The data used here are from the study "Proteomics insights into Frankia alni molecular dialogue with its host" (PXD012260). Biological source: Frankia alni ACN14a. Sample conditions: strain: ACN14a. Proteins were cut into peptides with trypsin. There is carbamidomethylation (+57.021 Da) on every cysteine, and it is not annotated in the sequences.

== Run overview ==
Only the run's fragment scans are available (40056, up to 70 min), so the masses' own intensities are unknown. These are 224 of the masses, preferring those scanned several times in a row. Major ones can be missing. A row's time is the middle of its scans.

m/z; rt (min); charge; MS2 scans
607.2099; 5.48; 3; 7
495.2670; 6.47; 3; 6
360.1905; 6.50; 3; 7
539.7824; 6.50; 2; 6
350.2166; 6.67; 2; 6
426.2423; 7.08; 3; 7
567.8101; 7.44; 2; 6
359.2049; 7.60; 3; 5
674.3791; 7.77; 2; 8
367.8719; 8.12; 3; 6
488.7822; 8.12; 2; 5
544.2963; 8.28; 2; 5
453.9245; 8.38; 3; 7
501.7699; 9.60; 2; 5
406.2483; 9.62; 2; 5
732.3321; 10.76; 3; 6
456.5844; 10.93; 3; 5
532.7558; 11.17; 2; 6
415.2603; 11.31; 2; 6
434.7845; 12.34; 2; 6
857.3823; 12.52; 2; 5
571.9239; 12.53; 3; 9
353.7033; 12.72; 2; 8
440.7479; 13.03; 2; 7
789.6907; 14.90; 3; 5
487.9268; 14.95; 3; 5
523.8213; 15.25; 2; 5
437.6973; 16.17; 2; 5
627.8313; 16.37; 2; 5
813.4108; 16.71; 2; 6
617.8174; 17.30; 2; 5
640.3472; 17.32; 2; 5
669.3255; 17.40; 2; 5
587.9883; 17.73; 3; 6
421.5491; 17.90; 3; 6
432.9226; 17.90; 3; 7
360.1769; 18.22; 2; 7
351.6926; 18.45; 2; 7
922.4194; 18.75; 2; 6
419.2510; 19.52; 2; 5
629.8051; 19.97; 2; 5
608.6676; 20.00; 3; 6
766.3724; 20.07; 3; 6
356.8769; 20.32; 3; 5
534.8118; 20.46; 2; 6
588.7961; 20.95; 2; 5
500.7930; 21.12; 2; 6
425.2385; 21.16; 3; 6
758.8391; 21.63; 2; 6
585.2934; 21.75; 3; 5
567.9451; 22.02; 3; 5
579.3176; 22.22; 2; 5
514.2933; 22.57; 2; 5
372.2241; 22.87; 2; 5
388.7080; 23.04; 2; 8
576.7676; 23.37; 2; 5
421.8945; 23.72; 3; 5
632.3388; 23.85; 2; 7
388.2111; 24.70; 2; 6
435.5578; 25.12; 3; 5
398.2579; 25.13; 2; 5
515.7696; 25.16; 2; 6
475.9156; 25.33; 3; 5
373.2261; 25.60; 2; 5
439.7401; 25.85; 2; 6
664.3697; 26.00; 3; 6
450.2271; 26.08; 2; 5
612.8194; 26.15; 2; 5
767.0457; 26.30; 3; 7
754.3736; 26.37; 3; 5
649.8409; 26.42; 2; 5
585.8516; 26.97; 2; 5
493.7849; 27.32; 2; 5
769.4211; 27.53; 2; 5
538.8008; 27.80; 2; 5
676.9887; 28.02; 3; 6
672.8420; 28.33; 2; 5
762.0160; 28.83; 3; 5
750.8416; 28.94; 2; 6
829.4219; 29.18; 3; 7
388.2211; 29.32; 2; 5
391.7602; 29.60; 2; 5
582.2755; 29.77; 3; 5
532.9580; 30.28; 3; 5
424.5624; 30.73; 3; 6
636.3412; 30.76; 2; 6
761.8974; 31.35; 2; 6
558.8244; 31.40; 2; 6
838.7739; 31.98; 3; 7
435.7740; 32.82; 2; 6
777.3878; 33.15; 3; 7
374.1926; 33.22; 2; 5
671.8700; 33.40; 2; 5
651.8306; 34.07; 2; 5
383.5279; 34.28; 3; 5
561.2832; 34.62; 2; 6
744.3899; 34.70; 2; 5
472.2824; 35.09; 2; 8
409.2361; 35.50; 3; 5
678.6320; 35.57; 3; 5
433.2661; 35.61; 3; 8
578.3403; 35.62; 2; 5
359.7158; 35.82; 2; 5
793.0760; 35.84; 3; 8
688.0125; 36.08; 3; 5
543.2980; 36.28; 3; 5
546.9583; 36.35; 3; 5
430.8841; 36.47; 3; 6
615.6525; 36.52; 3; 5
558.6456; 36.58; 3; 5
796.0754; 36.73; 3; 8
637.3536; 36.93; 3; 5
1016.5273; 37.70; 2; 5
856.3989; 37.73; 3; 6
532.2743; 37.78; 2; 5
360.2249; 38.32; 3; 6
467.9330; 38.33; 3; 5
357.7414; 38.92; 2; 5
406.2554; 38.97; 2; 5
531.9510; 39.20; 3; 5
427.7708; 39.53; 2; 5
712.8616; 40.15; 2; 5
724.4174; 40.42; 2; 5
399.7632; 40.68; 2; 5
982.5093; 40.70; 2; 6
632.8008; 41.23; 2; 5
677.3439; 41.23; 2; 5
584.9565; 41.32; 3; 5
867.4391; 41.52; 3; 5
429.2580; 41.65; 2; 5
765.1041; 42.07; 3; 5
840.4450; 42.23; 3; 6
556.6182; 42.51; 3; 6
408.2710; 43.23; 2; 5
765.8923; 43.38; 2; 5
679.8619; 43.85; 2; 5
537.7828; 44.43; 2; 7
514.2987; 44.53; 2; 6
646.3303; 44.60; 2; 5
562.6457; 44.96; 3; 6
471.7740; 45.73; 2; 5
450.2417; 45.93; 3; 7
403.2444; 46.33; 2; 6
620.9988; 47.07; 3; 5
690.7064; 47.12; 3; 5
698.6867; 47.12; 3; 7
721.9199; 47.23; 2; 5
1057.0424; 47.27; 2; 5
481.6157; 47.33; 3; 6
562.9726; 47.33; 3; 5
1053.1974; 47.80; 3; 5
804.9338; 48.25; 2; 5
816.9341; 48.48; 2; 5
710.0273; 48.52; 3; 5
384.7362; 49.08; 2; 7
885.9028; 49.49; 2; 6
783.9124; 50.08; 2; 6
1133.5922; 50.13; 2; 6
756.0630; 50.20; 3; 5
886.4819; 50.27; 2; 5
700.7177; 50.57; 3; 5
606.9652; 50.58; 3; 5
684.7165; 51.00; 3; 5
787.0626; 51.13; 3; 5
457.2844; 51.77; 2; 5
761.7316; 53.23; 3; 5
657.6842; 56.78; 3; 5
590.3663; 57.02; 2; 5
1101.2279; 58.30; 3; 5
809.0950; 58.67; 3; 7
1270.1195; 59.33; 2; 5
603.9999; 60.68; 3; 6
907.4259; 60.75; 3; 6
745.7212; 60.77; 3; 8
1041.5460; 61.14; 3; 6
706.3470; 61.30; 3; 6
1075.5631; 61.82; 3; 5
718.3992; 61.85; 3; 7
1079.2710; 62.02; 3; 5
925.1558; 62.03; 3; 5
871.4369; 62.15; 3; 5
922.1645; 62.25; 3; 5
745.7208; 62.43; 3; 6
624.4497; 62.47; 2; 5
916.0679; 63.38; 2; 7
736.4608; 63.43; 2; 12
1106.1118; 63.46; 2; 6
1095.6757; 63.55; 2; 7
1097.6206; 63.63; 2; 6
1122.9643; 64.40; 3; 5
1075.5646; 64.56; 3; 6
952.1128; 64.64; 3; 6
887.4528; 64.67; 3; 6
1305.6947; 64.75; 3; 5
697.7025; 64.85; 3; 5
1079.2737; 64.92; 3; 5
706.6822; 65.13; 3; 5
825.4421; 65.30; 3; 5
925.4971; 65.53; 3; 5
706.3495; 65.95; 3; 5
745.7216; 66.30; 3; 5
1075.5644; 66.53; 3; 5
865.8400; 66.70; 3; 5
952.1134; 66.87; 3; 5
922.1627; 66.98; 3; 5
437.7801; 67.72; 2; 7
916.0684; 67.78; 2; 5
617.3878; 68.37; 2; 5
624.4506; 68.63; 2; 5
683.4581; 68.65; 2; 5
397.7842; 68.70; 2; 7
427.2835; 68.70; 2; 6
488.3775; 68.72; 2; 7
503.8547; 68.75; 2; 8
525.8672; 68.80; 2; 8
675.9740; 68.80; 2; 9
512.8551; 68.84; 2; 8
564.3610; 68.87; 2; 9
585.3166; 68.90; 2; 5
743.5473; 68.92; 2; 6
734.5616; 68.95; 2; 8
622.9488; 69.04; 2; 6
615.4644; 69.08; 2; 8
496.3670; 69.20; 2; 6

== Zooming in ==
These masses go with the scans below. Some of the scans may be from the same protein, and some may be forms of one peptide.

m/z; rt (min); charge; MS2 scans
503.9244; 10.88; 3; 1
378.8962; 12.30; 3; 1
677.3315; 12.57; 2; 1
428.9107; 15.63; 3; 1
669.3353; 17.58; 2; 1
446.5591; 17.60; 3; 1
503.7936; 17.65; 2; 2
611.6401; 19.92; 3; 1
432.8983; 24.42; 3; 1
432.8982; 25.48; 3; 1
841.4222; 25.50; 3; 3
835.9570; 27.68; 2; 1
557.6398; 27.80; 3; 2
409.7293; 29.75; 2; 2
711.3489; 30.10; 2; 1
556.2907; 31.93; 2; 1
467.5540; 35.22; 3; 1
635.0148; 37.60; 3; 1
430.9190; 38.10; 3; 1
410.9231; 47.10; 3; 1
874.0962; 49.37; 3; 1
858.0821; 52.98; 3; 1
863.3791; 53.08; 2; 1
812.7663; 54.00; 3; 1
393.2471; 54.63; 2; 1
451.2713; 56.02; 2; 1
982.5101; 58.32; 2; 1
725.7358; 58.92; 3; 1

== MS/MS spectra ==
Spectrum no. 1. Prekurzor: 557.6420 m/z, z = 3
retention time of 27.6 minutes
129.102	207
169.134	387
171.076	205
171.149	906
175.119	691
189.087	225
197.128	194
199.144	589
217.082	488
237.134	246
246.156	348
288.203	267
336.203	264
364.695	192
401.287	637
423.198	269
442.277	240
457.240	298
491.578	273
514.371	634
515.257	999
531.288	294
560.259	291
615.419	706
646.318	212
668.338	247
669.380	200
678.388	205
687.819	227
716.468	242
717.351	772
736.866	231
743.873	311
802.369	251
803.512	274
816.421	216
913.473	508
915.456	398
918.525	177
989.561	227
Peak identities: 175.119 -> y1 +R | 288.203 -> y2 +I | 401.287 -> y3 +L | 514.371 -> y4 +L | 615.419 -> y5 +T | 716.468 -> y6 +T | 918.525 -> y8 +DS | 989.561 -> y9 +A | 678.388 -> y12++ +HTK | 217.082 -> b2 +TD | 669.380 -> y12-H2O++ | 189.087 -> a2
Potential peptides:
1. TDVHTKADSTTLLIR (prob. 0.99)
Source protein: Cytochrome bc1 complex Rieske iron-sulfur subunit (qcrA, Q0RFJ3)
Looks chimeric with: VVHLGDHPVADVEGAR (3+), giving 199.144 -> b2 | 246.156 -> y2 | 336.203 -> b3 | 531.288 -> y5 | 646.318 -> y6 | 717.351 -> y7 | 816.421 -> y8 | 913.473 -> y9

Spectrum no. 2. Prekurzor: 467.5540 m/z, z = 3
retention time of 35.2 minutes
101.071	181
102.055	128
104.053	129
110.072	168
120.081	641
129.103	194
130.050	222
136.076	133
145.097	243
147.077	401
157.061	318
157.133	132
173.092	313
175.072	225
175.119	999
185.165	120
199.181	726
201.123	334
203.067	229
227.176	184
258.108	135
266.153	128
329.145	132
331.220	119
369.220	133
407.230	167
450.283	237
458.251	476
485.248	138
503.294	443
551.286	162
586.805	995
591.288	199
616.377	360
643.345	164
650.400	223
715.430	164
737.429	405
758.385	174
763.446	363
Peak identities: 175.119 -> y1 +R | 450.283 -> y3 +FK | 650.400 -> y5 +SI | 737.429 -> y6 +S | 369.220 -> y6++ | 203.067 -> b2 +SD | 591.288 -> y10-NH3++ | 175.072 -> a2 | 101.071 -> imm(Q) | 104.053 -> imm(M) | 120.081 -> imm(F)
Potential peptides:
1. SDQDSMSSIFKR (prob. 0.90)
Source protein: Cytochrome bc1 complex Rieske iron-sulfur subunit (qcrA, Q0RFJ3)

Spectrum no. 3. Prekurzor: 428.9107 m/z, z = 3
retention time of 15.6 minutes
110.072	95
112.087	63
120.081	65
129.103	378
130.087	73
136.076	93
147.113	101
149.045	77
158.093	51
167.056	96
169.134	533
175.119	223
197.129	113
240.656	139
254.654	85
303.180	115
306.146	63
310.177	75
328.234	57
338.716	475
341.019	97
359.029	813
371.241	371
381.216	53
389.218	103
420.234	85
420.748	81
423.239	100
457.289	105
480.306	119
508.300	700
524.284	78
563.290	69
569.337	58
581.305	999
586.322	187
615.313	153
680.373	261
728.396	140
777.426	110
Peak identities: 175.119 -> y1 +R | 423.239 -> y3 +FT | 524.284 -> y4 +T | 581.305 -> y5 +G | 680.373 -> y6 +V | 777.426 -> y7 +P | 389.218 -> y7++ | 586.322 -> y10++ +TRH | 371.241 -> b3 +LTR | 508.300 -> b4 +H | 254.654 -> b4++ | 303.180 -> b5++ +P | 158.093 -> y1-NH3 | 563.290 -> y5-H2O | 197.129 -> b2-H2O | 480.306 -> a4 | 306.146 -> internal GTF | 110.072 -> imm(H) | 112.087 -> imm(R-NH3) | 120.081 -> imm(F)
Potential peptides:
1. LTRHPVGTFTR (prob. 0.99)
Source protein: NADH dehydrogenase (H(2)O(2) forming NADH oxidase) (NADH:oxygen oxidoreductase) (FRAAL2433, Q0RN13)

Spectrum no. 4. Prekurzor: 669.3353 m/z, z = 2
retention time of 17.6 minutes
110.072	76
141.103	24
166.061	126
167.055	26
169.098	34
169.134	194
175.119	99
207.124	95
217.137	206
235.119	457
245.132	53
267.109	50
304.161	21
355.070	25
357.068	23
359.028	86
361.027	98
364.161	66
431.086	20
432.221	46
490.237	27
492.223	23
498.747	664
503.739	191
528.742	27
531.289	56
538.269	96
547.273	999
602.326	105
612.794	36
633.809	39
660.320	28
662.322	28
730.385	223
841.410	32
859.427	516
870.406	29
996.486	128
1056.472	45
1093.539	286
Peak identities: 175.119 -> y1 +R | 304.161 -> y2 +E | 432.221 -> y3 +Q | 531.289 -> y4 +V | 602.326 -> y5 +A | 730.385 -> y6 +Q | 859.427 -> y7 +E | 996.486 -> y8 +H | 498.747 -> y8++ | 1093.539 -> y9 +P | 547.273 -> y9++ | 612.794 -> y10++ +M | 245.132 -> b2 +LM | 841.410 -> y7-H2O | 490.237 -> y8-NH3++ | 538.269 -> y9-H2O++ | 217.137 -> a2 | 207.124 -> internal PH-CO | 235.119 -> internal PH | 267.109 -> internal HE | 364.161 -> internal PHE | 492.223 -> internal PHEQ | 662.322 -> internal PHEQAV | 110.072 -> imm(H)
Potential peptides:
1. LMPHEQAVQER (prob. 0.99)
Source protein: Cytochrome bc1 complex Rieske iron-sulfur subunit (qcrA, Q0RFJ3)

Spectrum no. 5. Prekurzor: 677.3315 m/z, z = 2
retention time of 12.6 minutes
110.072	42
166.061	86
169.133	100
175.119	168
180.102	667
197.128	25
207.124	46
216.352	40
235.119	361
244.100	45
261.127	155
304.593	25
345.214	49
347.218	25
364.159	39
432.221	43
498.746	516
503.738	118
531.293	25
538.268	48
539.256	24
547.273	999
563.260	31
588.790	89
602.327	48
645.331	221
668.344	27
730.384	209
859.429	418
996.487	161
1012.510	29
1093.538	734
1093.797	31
Relative to scan 4, the neutral mass is about 15.99 Da heavier. Recurring here: scan 4's y4, y5, y6, y7, y8, y8++, y9 and y9++. Moved by the same mass: that scan's b2 to 261.127.
Peak identities: 175.119 -> y1 +R | 432.221 -> y3 +QE | 531.293 -> y4 +V | 602.327 -> y5 +A | 730.384 -> y6 +Q | 859.429 -> y7 +E | 996.487 -> y8 +H | 498.746 -> y8++ | 1093.538 -> y9 +P | 547.273 -> y9++ | 261.127 -> b2 +LM[Oxidation] | 538.268 -> y9-H2O++ | 197.128 -> b2-CH4SO | 645.331 -> p-CH4SO++ | 207.124 -> internal PH-CO | 235.119 -> internal PH | 364.159 -> internal PHE | 563.260 -> internal PHEQA | 110.072 -> imm(H)
Potential peptides:
1. LM[Oxidation]PHEQAVQER (prob. 0.99)
Source protein: Cytochrome bc1 complex Rieske iron-sulfur subunit (qcrA, Q0RFJ3)

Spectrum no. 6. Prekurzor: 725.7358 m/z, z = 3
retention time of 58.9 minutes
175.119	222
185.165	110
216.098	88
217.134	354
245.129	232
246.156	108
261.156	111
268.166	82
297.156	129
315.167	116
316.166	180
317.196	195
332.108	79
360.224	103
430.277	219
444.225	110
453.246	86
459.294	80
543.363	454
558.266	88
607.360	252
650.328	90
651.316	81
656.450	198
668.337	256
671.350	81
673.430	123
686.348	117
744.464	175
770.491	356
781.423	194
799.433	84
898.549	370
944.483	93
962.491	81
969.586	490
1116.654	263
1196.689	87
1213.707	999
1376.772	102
Peak identities: 175.119 -> y1 +R | 246.156 -> y2 +A | 317.196 -> y3 +A | 430.277 -> y4 +L | 543.363 -> y5 +L | 656.450 -> y6 +I | 770.491 -> y7 +N | 898.549 -> y8 +Q | 969.586 -> y9 +A | 1116.654 -> y10 +F | 1213.707 -> y11 +P | 607.360 -> y11++ | 1376.772 -> y12 +Y | 216.098 -> b2 +QS | 315.167 -> b3 +V | 686.348 -> b8 | 799.433 -> b9 +I | 962.491 -> b10 +Y | 1196.689 -> y11-NH3 | 297.156 -> b3-H2O | 453.246 -> b5-H2O | 668.337 -> b8-H2O | 781.423 -> b9-H2O | 944.483 -> b10-H2O | 217.134 -> internal PF-CO | 245.129 -> internal PF | 316.166 -> internal PFA | 444.225 -> internal PFAQ | 558.266 -> internal PFAQN | 671.350 -> internal PFAQNI
Potential peptides:
1. QSVVGGASIYPFAQNILLAAR (prob. 0.99)
Source protein: NADH dehydrogenase (H(2)O(2) forming NADH oxidase) (NADH:oxygen oxidoreductase) (FRAAL2433, Q0RN13)

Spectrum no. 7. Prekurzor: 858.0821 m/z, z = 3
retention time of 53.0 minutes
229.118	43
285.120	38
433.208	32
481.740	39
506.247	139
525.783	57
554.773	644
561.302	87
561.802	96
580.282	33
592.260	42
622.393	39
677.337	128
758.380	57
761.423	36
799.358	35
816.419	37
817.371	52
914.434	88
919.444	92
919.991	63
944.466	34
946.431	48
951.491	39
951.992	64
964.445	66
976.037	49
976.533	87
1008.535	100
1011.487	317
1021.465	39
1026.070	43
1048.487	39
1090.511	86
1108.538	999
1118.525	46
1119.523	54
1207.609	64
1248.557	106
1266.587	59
Peak identities: 914.434 -> y10 | 1011.487 -> y11 +P | 506.247 -> y11++ | 1108.538 -> y12 +P | 554.773 -> y12++ | 1207.609 -> y13 +V | 229.118 -> b2 +ID | 592.260 -> b5 +TFD | 817.371 -> b8 +GPA | 964.445 -> b9 +F | 1021.465 -> b10 +G | 799.358 -> b8-H2O | 946.431 -> b9-H2O | 1248.557 -> b13-H2O | 580.282 -> internal PGGRPD
Potential peptides:
1. IDTFDGPAFGSASVVPPGGRPDSPTAG (prob. 0.90)
Source protein: NADH dehydrogenase (H(2)O(2) forming NADH oxidase) (NADH:oxygen oxidoreductase) (FRAAL2433, Q0RN13)

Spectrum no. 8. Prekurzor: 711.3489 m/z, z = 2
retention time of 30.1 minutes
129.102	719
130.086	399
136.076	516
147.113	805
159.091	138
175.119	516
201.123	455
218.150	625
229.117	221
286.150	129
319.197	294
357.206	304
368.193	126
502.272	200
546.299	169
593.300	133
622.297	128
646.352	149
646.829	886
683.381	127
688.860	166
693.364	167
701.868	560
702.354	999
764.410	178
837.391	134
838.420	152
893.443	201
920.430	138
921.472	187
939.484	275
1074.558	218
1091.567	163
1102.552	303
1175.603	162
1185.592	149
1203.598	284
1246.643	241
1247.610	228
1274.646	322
Peak identities: 175.119 -> y1 +R | 502.272 -> y4 +AQQ | 764.410 -> y6 +YV | 893.443 -> y7 +E | 646.829 -> y10++ +GWR | 920.430 -> b7 | 286.150 -> y2-NH3 | 1274.646 -> y10-H2O | 702.354 -> p-H2O++ | 136.076 -> imm(Y) | 159.091 -> imm(W)
Potential peptides:
1. EGWREYVAQQR (prob. 0.99)
Source protein: NADH dehydrogenase (H(2)O(2) forming NADH oxidase) (NADH:oxygen oxidoreductase) (FRAAL2433, Q0RN13)

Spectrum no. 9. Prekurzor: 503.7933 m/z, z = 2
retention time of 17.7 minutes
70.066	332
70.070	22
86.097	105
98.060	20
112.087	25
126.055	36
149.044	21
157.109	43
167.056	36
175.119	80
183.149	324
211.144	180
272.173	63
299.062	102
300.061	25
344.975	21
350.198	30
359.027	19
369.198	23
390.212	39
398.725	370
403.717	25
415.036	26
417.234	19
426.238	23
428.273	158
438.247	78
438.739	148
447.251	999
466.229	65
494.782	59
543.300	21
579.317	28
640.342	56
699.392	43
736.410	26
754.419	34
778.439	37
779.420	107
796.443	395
Peak identities: 175.119 -> y1 +R | 272.173 -> y2 +P | 428.273 -> y3 +R | 543.300 -> y4 +D | 699.392 -> y6 +GV | 350.198 -> y6++ | 796.443 -> y7 +P | 398.725 -> y7++ | 447.251 -> y8++ +P | 211.144 -> b2 +LP | 579.317 -> b6 | 157.109 -> y1-H2O | 778.439 -> y7-H2O | 779.420 -> y7-NH3 | 390.212 -> y7-NH3++ | 438.247 -> y8-H2O++ | 438.739 -> y8-NH3++ | 183.149 -> a2 | 466.229 -> internal PPGVD | 70.066 -> imm(P) | 86.097 -> imm(L/I) | 112.087 -> imm(R-NH3)
Potential peptides:
1. LPPGVDRPR (prob. 0.99)
Source protein: Cytochrome bc1 complex Rieske iron-sulfur subunit (qcrA, Q0RFJ3)

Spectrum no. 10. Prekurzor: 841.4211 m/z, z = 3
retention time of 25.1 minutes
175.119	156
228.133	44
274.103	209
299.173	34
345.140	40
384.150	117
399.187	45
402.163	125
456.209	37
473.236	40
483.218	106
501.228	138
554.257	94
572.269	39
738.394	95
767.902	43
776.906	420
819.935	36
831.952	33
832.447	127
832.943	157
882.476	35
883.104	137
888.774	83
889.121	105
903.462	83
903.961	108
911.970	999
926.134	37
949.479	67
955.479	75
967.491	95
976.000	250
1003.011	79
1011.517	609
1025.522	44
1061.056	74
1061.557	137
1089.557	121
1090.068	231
Peak identities: 175.119 -> y1 +R | 738.394 -> y16++ | 819.935 -> y17++ +Y | 911.970 -> y19++ +PS | 976.000 -> y20++ +Q | 1011.517 -> y21++ +A | 1061.056 -> y22++ +V | 1089.557 -> y23++ +G | 274.103 -> b3 +TGD | 345.140 -> b4 +A | 402.163 -> b5 +G | 501.228 -> b6 +V | 572.269 -> b7 +A | 903.462 -> y19-NH3++ | 967.491 -> y20-NH3++ | 1003.011 -> y21-NH3++ | 384.150 -> b5-H2O | 483.218 -> b6-H2O | 554.257 -> b7-H2O | 473.236 -> a6 | 228.133 -> internal AGV | 299.173 -> internal VAQ | 903.961 -> y19-NH3++ isotope | 1061.557 -> y22++ isotope | 1090.068 -> y23++ isotope
Potential peptides:
1. TGDAGVAQPSYGTHAGGGGGVTVRPPR (prob. 0.90)
Source protein: Cytochrome bc1 complex Rieske iron-sulfur subunit (qcrA, Q0RFJ3)

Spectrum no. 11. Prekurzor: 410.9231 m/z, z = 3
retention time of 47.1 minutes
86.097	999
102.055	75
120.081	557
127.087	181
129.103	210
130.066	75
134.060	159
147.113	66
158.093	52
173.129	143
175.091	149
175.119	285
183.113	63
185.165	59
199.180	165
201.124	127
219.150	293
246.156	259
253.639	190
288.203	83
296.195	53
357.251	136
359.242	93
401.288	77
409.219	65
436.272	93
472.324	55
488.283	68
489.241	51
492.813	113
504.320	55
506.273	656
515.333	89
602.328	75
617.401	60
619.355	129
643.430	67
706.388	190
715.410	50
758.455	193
Peak identities: 175.119 -> y1 +R | 288.203 -> y2 +I | 401.288 -> y3 +L | 515.333 -> y4 +N | 643.430 -> y5 +K | 758.455 -> y6 +D | 436.272 -> y7++ +L | 492.813 -> y8++ +L | 158.093 -> y1-NH3 | 219.150 -> a2 | 86.097 -> imm(L/I) | 120.081 -> imm(F)
Potential peptides:
1. FVLLDKNLIR (prob. 0.99)
Source protein: Sporadically distributed protein, TIGR04141 family (FRAAL6325, Q0RC79)
Looks chimeric with: LSLPFSR (2+), giving 201.124 -> b2 | 409.219 -> y3 | 506.273 -> y4 | 619.355 -> y5 | 706.388 -> y6

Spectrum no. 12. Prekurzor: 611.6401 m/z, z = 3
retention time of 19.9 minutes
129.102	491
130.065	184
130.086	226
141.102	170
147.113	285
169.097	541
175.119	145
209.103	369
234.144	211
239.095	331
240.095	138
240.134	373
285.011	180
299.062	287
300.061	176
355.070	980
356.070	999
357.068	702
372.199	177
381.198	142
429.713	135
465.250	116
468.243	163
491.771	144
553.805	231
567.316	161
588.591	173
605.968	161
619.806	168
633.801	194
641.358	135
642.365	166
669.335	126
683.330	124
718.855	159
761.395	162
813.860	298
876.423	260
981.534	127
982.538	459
Peak identities: 147.113 -> y1 +K | 234.144 -> y2 +S | 468.243 -> y4 +AY | 567.316 -> y5 +V | 761.395 -> y7 +GH | 381.198 -> y7++ | 876.423 -> y8 +D | 429.713 -> b7++ | 633.801 -> b11++ | 683.330 -> b12++ +V | 718.855 -> b13++ +A | 129.102 -> y1-H2O | 130.086 -> y1-NH3 | 372.199 -> y7-H2O++ | 169.097 -> b2-NH3 | 605.968 -> p-NH3+++
Potential peptides:
1. KGRENWSVDGHVAYSK (prob. 0.99)
Source protein: Cytochrome bc1 complex Rieske iron-sulfur subunit (qcrA, Q0RFJ3)

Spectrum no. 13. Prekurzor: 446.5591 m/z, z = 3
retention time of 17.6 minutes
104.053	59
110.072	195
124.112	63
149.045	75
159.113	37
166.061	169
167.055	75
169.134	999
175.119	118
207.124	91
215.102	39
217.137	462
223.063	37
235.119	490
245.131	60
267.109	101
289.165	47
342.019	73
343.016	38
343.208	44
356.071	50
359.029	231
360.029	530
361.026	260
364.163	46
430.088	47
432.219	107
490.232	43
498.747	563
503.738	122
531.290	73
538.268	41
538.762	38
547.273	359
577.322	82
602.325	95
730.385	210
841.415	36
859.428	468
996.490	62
The same neutral mass as scan 4, at another charge and at about the same time. Shared peaks include that scan's y3, y4, y5, y6, y7, y8, y8++ and y9++.
Peak identities: 175.119 -> y1 +R | 432.219 -> y3 +QE | 531.290 -> y4 +V | 602.325 -> y5 +A | 730.385 -> y6 +Q | 859.428 -> y7 +E | 996.490 -> y8 +H | 498.747 -> y8++ | 547.273 -> y9++ +P | 245.131 -> b2 +LM | 841.415 -> y7-H2O | 490.232 -> y8-NH3++ | 538.268 -> y9-H2O++ | 538.762 -> y9-NH3++ | 217.137 -> a2 | 207.124 -> internal PH-CO | 235.119 -> internal PH | 267.109 -> internal HE | 364.163 -> internal PHE | 104.053 -> imm(M) | 110.072 -> imm(H)
Potential peptides:
1. LMPHEQAVQER (prob. 0.99)
Source protein: Cytochrome bc1 complex Rieske iron-sulfur subunit (qcrA, Q0RFJ3)

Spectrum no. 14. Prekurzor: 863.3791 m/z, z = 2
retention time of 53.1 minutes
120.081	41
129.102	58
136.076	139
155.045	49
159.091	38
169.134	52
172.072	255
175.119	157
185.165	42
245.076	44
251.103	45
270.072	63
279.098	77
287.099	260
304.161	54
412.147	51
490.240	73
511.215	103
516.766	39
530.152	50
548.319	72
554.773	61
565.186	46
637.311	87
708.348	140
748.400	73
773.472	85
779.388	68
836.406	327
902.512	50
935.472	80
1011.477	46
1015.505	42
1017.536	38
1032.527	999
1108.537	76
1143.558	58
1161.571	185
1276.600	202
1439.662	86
Peak identities: 175.119 -> y1 +R | 304.161 -> y2 +E | 490.240 -> y3 +W | 637.311 -> y4 +F | 708.348 -> y5 +A | 779.388 -> y6 +A | 836.406 -> y7 +G | 935.472 -> y8 +V | 1032.527 -> y9 +P | 516.766 -> y9++ | 1161.571 -> y10 +E | 1276.600 -> y11 +D | 1439.662 -> y12 +Y | 172.072 -> b2 +NG | 287.099 -> b3 +D | 565.186 -> b5 +YD | 1015.505 -> y9-NH3 | 1143.558 -> y10-H2O | 155.045 -> b2-NH3 | 270.072 -> b3-NH3 | 245.076 -> internal DE | 251.103 -> internal DY-CO | 279.098 -> internal DY | 120.081 -> imm(F) | 136.076 -> imm(Y) | 159.091 -> imm(W)
Potential peptides:
1. NGDYDEPVGAAFWER (prob. 0.99)
Source protein: Cytochrome bc1 complex Rieske iron-sulfur subunit (qcrA, Q0RFJ3)

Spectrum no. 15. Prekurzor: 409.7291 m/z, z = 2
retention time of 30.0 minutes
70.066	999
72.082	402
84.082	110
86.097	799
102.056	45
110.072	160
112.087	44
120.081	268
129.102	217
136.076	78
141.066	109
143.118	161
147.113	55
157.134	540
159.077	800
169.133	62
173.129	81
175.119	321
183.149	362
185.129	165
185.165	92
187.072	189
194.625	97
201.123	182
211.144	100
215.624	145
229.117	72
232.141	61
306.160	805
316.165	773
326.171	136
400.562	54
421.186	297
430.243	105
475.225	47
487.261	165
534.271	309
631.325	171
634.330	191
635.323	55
Peak identities: 175.119 -> y1 +R | 430.243 -> y4 +PAS | 215.624 -> y4++ | 487.261 -> y5 +G | 634.330 -> y6 +F | 185.129 -> b2 +AI | 316.165 -> y3-NH3 | 157.134 -> a2 | 141.066 -> internal AS-H2O | 159.077 -> internal AS | 70.066 -> imm(P) | 86.097 -> imm(L/I) | 112.087 -> imm(R-NH3) | 120.081 -> imm(F)
Potential peptides:
1. AIFGPASR (prob. 0.98)
Source protein: Cytochrome bc1 complex Rieske iron-sulfur subunit (qcrA, Q0RFJ3)

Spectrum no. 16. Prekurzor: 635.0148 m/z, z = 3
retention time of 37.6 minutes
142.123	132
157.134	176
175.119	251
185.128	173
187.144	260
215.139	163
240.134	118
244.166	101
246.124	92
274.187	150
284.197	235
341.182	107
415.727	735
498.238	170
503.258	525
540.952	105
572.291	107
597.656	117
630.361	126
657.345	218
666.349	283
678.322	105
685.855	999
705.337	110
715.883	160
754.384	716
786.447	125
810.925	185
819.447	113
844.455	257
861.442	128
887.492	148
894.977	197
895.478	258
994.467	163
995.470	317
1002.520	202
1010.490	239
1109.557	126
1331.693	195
Peak identities: nothing assigned
Potential peptides: unknown

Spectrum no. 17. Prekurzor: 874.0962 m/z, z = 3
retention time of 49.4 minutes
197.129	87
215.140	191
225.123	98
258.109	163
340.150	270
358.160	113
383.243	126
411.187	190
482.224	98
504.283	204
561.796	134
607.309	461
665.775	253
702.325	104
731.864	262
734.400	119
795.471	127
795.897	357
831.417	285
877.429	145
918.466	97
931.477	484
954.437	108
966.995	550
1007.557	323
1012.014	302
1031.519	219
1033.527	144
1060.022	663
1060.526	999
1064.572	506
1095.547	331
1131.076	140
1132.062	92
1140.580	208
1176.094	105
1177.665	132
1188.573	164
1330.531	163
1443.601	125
Peak identities: 383.243 -> y3 +HVK | 795.471 -> y7 | 1007.557 -> y9 +PD | 504.283 -> y9++ | 1064.572 -> y10 +G | 1177.665 -> y11 +L | 954.437 -> b9 | 1330.531 -> b12 +TCD | 665.775 -> b12++
Potential peptides:
1. SPTHPTGFETCDLLGPDGELIHVK (prob. 0.90)
Source protein: Sporadically distributed protein, TIGR04141 family (FRAAL6325, Q0RC79)

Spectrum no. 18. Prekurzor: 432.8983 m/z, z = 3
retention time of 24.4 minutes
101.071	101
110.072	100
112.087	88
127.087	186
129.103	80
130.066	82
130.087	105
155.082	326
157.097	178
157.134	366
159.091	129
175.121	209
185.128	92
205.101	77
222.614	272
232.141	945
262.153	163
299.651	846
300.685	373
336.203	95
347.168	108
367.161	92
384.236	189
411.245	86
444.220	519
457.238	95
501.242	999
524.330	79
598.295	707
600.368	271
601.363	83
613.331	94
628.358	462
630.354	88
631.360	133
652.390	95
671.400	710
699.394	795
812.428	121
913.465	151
Peak identities: 175.121 -> y1 +R | 232.141 -> y2 +G | 347.168 -> y3 +D | 444.220 -> y4 +P | 222.614 -> y4++ | 501.242 -> y5 +G | 598.295 -> y6 +P | 299.651 -> y6++ | 613.331 -> y12++ | 384.236 -> b4 | 628.358 -> b6 +PF | 699.394 -> b7 +A | 101.071 -> a2 | 671.400 -> a7 | 127.087 -> internal PG-CO | 129.103 -> internal GV-CO | 155.082 -> internal PG | 157.097 -> internal GV | 367.161 -> internal PGPD | 112.087 -> imm(R-NH3)
Potential peptides:
1. AGVRPFAPGPDGR (prob. 0.99)
Source protein: NADH dehydrogenase (H(2)O(2) forming NADH oxidase) (NADH:oxygen oxidoreductase) (FRAAL2433, Q0RN13)

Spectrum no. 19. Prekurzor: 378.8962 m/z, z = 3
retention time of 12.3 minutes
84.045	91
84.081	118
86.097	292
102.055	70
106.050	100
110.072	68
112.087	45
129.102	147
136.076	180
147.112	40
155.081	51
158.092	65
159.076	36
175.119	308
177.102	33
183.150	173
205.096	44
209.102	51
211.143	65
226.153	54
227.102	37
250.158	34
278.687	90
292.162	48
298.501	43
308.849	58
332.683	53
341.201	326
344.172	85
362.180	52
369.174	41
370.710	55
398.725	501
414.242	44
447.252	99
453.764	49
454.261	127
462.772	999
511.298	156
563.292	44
Compared with scan 9, the neutral mass is about 128.09 Da heavier. Recurring here: scan 9's b2. Shifted by that mass, divided by the ion's charge: scan 9's y6++ to 414.242 (y7++ here), y7++ to 462.772 (y8++ here), y8++ to 511.298 (y9++ here).
Peak identities: 147.112 -> y1 +K | 278.687 -> y4++ +RPR | 414.242 -> y7++ +GVD | 462.772 -> y8++ +P | 308.849 -> y8+++ | 511.298 -> y9++ +P | 341.201 -> y9+++ | 211.143 -> b2 +LP | 129.102 -> y1-H2O | 453.764 -> y8-H2O++ | 454.261 -> y8-NH3++ | 183.150 -> a2 | 155.081 -> internal PG | 369.174 -> internal PGVD | 84.081 -> imm(K-NH3) | 86.097 -> imm(L/I) | 112.087 -> imm(R-NH3)
Potential peptides:
1. LPPGVDRPRK (prob. 0.99)
Source protein: Cytochrome bc1 complex Rieske iron-sulfur subunit (qcrA, Q0RFJ3)

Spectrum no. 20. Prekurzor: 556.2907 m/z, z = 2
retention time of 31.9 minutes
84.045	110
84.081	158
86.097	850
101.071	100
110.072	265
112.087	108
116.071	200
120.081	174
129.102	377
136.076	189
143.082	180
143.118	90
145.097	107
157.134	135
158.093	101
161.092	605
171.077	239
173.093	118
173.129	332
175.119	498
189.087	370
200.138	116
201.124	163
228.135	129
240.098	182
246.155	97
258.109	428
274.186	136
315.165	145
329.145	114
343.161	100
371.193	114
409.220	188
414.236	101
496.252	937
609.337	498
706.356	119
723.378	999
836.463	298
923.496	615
Peak identities: 175.119 -> y1 +R | 246.155 -> y2 +A | 409.220 -> y3 +Y | 496.252 -> y4 +S | 609.337 -> y5 +I | 723.378 -> y6 +N | 836.463 -> y7 +L | 923.496 -> y8 +S | 189.087 -> b2 +TS | 158.093 -> y1-NH3 | 706.356 -> y6-NH3 | 171.077 -> b2-H2O | 258.109 -> b3-H2O | 371.193 -> b4-H2O | 161.092 -> a2 | 173.129 -> internal SL-CO | 200.138 -> internal LN-CO | 201.124 -> internal SL | 228.135 -> internal LN | 315.165 -> internal SLN | 86.097 -> imm(L/I) | 112.087 -> imm(R-NH3) | 136.076 -> imm(Y)
Potential peptides:
1. TSSLNISYAR (prob. 0.99)
Source protein: Sporadically distributed protein, TIGR04141 family (FRAAL6325, Q0RC79)

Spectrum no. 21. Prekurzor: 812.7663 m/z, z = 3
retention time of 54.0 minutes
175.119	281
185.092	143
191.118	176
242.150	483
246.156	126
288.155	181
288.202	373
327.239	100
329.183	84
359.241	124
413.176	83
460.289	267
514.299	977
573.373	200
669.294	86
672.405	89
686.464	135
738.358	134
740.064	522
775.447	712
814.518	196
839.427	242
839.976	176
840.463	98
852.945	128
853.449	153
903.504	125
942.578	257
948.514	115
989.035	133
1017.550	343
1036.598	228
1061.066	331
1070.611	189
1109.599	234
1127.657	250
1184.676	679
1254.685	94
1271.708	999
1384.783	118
Peak identities: 175.119 -> y1 +R | 288.202 -> y2 +L | 514.299 -> y4 +PE | 775.447 -> y13++ | 903.504 -> y15++ +QQ | 989.035 -> y17++ +GN | 1017.550 -> y18++ +G | 1061.066 -> y19++ +S | 1109.599 -> y20++ +P | 740.064 -> y20+++ | 191.118 -> a2 | 413.176 -> internal PSGGN
Potential peptides:
1. FAPSGGNQQPWAVLVVRDPELR (prob. 0.90)
Source protein: NADH dehydrogenase (H(2)O(2) forming NADH oxidase) (NADH:oxygen oxidoreductase) (FRAAL2433, Q0RN13)

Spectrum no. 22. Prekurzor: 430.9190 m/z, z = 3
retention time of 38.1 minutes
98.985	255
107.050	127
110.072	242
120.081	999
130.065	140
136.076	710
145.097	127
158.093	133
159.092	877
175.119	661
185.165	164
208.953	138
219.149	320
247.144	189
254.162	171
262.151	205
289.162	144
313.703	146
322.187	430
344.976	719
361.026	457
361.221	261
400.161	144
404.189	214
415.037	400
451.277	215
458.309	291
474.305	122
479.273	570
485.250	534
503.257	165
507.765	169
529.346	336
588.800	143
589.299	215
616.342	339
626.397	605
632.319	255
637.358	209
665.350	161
Peak identities: 175.119 -> y1 +R | 458.309 -> y4 +AVL | 529.346 -> y5 +A | 626.397 -> y6 +P | 313.703 -> y6++ | 254.162 -> b2 +RP | 479.273 -> b4 +PQ | 665.350 -> b5 +W | 158.093 -> y1-NH3 | 451.277 -> a4 | 637.358 -> a5 | 159.092 -> imm(W)
Potential peptides:
1. RPPQWPAAVLR (prob. 0.99)
Source protein: tRNA pseudouridine synthase A (truA, Q0RRP1)

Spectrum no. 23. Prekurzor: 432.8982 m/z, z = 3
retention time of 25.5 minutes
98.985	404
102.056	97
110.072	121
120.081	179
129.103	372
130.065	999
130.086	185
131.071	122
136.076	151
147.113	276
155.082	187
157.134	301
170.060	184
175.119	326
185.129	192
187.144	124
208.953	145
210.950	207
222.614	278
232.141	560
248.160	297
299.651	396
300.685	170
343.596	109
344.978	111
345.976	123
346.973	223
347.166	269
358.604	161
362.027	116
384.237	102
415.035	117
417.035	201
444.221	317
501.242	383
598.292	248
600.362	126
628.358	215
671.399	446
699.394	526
The same precursor as scan 18. Recurring here: that scan's y1, y2, y3, y4, y4++, y5, y6 and y6++.
Peak identities: 175.119 -> y1 +R | 232.141 -> y2 +G | 347.166 -> y3 +D | 444.221 -> y4 +P | 222.614 -> y4++ | 501.242 -> y5 +G | 598.292 -> y6 +P | 299.651 -> y6++ | 384.237 -> b4 | 628.358 -> b6 +PF | 699.394 -> b7 +A | 600.362 -> a6 | 671.399 -> a7 | 120.081 -> imm(F)
Potential peptides:
1. AGVRPFAPGPDGR (prob. 0.99)
Source protein: NADH dehydrogenase (H(2)O(2) forming NADH oxidase) (NADH:oxygen oxidoreductase) (FRAAL2433, Q0RN13)

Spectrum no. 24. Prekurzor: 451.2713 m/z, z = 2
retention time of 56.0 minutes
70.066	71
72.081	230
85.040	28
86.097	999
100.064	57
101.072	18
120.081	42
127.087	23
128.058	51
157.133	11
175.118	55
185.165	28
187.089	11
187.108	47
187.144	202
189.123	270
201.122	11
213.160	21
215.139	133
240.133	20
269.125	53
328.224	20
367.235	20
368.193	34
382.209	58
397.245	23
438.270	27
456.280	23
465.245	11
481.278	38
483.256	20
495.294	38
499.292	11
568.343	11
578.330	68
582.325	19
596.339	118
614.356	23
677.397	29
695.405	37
Peak identities: 189.123 -> y2 +LG | 215.139 -> b2 +TL | 328.224 -> b3 +L | 456.280 -> b5 +GA | 614.356 -> b7 +GT | 499.292 -> y6-H2O | 367.235 -> b4-H2O | 438.270 -> b5-H2O | 495.294 -> b6-H2O | 596.339 -> b7-H2O | 695.405 -> b8-H2O | 187.144 -> a2 | 185.165 -> internal VL-CO | 201.122 -> internal TV | 213.160 -> internal VL | 72.081 -> imm(V) | 86.097 -> imm(L/I)
Potential peptides:
1. TLLGAGTVLG (prob. 0.99)
Source protein: Cytochrome bc1 complex Rieske iron-sulfur subunit (qcrA, Q0RFJ3)

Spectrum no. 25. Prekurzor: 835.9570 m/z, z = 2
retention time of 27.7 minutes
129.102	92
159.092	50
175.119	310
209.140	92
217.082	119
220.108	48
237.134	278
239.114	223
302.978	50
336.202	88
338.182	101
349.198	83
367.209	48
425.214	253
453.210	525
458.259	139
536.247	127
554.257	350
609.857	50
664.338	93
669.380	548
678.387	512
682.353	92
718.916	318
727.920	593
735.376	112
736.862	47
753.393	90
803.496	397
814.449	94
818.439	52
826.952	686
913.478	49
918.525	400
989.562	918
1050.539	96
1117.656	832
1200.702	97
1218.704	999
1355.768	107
Same neutral mass as scan 1, at another charge and at about the same time. The peaks in common include scan 1's b2, y1, y8, y9 and y12++.
Peak identities: 175.119 -> y1 +R | 803.496 -> y7 | 918.525 -> y8 +D | 989.562 -> y9 +A | 1117.656 -> y10 +K | 1218.704 -> y11 +T | 609.857 -> y11++ | 1355.768 -> y12 +H | 678.387 -> y12++ | 727.920 -> y13++ +V | 217.082 -> b2 +TD | 453.210 -> b4 +VH | 554.257 -> b5 +T | 682.353 -> b6 +K | 753.393 -> b7 +A | 1200.702 -> y11-H2O | 669.380 -> y12-H2O++ | 718.916 -> y13-H2O++ | 536.247 -> b5-H2O | 664.338 -> b6-H2O | 735.376 -> b7-H2O | 425.214 -> a4 | 826.952 -> p-H2O++ | 209.140 -> internal VH-CO | 237.134 -> internal VH | 239.114 -> internal HT | 338.182 -> internal VHT | 349.198 -> internal HTK-H2O | 367.209 -> internal HTK
Potential peptides:
1. TDVHTKADSTTLLIR (prob. 0.99)
Source protein: Cytochrome bc1 complex Rieske iron-sulfur subunit (qcrA, Q0RFJ3)

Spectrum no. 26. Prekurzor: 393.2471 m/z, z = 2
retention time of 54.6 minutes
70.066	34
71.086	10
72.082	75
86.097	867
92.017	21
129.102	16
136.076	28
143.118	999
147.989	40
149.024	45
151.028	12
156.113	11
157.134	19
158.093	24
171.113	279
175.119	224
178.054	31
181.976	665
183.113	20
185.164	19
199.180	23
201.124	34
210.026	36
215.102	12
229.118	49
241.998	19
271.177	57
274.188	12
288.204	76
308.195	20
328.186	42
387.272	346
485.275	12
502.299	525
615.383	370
Peak identities: 175.119 -> y1 +R | 288.204 -> y2 +L | 387.272 -> y3 +V | 502.299 -> y4 +D | 615.383 -> y5 +L | 308.195 -> y5++ | 171.113 -> b2 +GL | 158.093 -> y1-NH3 | 271.177 -> y2-NH3 | 485.275 -> y4-NH3 | 143.118 -> a2 | 201.124 -> internal LD-CO | 215.102 -> internal DV | 229.118 -> internal LD | 328.186 -> internal LDV | 72.082 -> imm(V) | 86.097 -> imm(L/I)
Potential peptides:
1. GLLDVLR (prob. 0.99)
Source protein: Sporadically distributed protein, TIGR04141 family (FRAAL6325, Q0RC79)

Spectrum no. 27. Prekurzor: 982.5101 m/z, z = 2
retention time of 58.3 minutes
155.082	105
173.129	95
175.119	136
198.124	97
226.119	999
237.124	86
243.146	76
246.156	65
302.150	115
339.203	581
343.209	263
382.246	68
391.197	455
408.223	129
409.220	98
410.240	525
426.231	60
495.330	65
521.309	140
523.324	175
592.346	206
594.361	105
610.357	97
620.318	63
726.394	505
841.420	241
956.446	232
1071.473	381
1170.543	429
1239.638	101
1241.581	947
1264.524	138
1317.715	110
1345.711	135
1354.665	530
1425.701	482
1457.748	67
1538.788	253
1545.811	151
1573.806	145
Peak identities: 175.119 -> y1 +R | 246.156 -> y2 +A | 409.220 -> y3 +Y | 726.394 -> y6 +GFL | 841.420 -> y7 +D | 956.446 -> y8 +D | 1071.473 -> y9 +D | 1170.543 -> y10 +V | 1241.581 -> y11 +A | 1354.665 -> y12 +I | 1425.701 -> y13 +A | 1538.788 -> y14 +L | 426.231 -> b4 | 610.357 -> b6 +LA | 408.223 -> b4-H2O | 521.309 -> b5-H2O | 592.346 -> b6-H2O | 173.129 -> a2 | 198.124 -> internal PQ-CO | 226.119 -> internal PQ | 339.203 -> internal LPQ | 410.240 -> internal PQLA | 523.324 -> internal PQLAI | 594.361 -> internal PQLAIA
Potential peptides:
1. SLPQLAIAVDDDGFLYAR (prob. 0.99)
Source protein: Cytochrome bc1 complex Rieske iron-sulfur subunit (qcrA, Q0RFJ3)
Looks chimeric with: AFAELLHTAGVEFAILGTNESCTGDPAR (3+), giving 343.209 -> y3 | 1239.638 -> b12 | 1264.524 -> y12 | 1457.748 -> b14

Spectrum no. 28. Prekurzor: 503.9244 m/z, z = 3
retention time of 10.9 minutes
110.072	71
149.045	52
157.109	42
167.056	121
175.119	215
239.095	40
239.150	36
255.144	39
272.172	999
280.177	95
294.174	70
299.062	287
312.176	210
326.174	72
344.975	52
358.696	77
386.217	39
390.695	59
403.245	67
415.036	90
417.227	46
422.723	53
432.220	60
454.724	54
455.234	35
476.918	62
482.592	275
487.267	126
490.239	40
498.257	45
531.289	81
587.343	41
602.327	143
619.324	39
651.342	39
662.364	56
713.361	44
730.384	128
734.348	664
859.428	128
Relative to scan 5, the neutral mass is about 156.10 Da heavier. The peaks in common include scan 5's y1, y3, y4, y5, y6 and y7. Shifted by that mass: scan 5's b2 to 417.227 (b3 here).
Peak identities: 175.119 -> y1 +R | 432.220 -> y3 +QE | 531.289 -> y4 +V | 602.327 -> y5 +A | 730.384 -> y6 +Q | 859.428 -> y7 +E | 417.227 -> b3 +RLM[Oxidation] | 651.342 -> b5 +PH | 326.174 -> b5++ | 390.695 -> b6++ +E | 454.724 -> b7++ +Q | 490.239 -> b8++ +A | 157.109 -> y1-H2O | 713.361 -> y6-NH3 | 587.343 -> b5-CH4SO | 482.592 -> p-CH4SO+++ | 110.072 -> imm(H)
Potential peptides:
1. RLM[Oxidation]PHEQAVQER (prob. 0.99)
Source protein: Cytochrome bc1 complex Rieske iron-sulfur subunit (qcrA, Q0RFJ3)

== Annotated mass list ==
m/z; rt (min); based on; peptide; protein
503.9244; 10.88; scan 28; RLM[Oxidation]PHEQAVQER; qcrA
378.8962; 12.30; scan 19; LPPGVDRPRK; qcrA
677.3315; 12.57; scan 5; LM[Oxidation]PHEQAVQER; qcrA
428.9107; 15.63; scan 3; LTRHPVGTFTR; NADH dehydrogenase (H(2)O(2) forming NADH oxidase) (NADH:oxygen oxidoreductase) (Q0RN13)
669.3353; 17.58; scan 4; LMPHEQAVQER; qcrA
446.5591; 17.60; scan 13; LMPHEQAVQER; qcrA
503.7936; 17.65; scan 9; LPPGVDRPR; qcrA
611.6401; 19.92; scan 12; KGRENWSVDGHVAYSK; qcrA
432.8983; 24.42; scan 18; AGVRPFAPGPDGR; NADH dehydrogenase (H(2)O(2) forming NADH oxidase) (NADH:oxygen oxidoreductase) (Q0RN13)
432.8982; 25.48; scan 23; AGVRPFAPGPDGR; NADH dehydrogenase (H(2)O(2) forming NADH oxidase) (NADH:oxygen oxidoreductase) (Q0RN13)
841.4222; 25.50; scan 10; TGDAGVAQPSYGTHAGGGGGVTVRPPR; qcrA
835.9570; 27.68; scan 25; TDVHTKADSTTLLIR; qcrA
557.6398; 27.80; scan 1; TDVHTKADSTTLLIR; qcrA
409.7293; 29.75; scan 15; AIFGPASR; qcrA
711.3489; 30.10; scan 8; EGWREYVAQQR; NADH dehydrogenase (H(2)O(2) forming NADH oxidase) (NADH:oxygen oxidoreductase) (Q0RN13)
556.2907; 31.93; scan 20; TSSLNISYAR; Sporadically distributed protein, TIGR04141 family (Q0RC79)
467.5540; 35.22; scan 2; SDQDSMSSIFKR; qcrA
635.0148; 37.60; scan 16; unknown; -
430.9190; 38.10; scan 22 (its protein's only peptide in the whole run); RPPQWPAAVLR; truA (rests on one peptide)
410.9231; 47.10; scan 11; FVLLDKNLIR; Sporadically distributed protein, TIGR04141 family (Q0RC79)
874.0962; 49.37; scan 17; SPTHPTGFETCDLLGPDGELIHVK; Sporadically distributed protein, TIGR04141 family (Q0RC79)
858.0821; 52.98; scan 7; IDTFDGPAFGSASVVPPGGRPDSPTAG; NADH dehydrogenase (H(2)O(2) forming NADH oxidase) (NADH:oxygen oxidoreductase) (Q0RN13)
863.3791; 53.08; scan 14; NGDYDEPVGAAFWER; qcrA
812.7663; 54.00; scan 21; FAPSGGNQQPWAVLVVRDPELR; NADH dehydrogenase (H(2)O(2) forming NADH oxidase) (NADH:oxygen oxidoreductase) (Q0RN13)
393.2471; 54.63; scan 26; GLLDVLR; Sporadically distributed protein, TIGR04141 family (Q0RC79)
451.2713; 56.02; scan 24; TLLGAGTVLG; qcrA
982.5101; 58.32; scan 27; SLPQLAIAVDDDGFLYAR; qcrA
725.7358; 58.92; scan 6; QSVVGGASIYPFAQNILLAAR; NADH dehydrogenase (H(2)O(2) forming NADH oxidase) (NADH:oxygen oxidoreductase) (Q0RN13)

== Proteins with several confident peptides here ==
- Scans 1, 2, 4, 5, 9, 10, 12, 13, 14, 15, 19, 24, 25, 27 and 28: 12 peptides of Cytochrome bc1 complex Rieske iron-sulfur subunit (qcrA, Q0RFJ3). These scans cover residues 14-25, 80-106, 175-186, 221-230, 300-339 and 375-415 of its 416 residues.
- Scans 3, 6, 7, 8, 18, 21 and 23: 6 peptides of NADH dehydrogenase (H(2)O(2) forming NADH oxidase) (NADH:oxygen oxidoreductase) (FRAAL2433, Q0RN13). These scans cover residues 47-68, 77-100, 150-170 and 217-254 of its 254 residues.
- Scans 11, 17, 20 and 26: 4 peptides of Sporadically distributed protein, TIGR04141 family (FRAAL6325, Q0RC79). These scans cover residues 175-184, 215-221 and 422-455 of its 556 residues.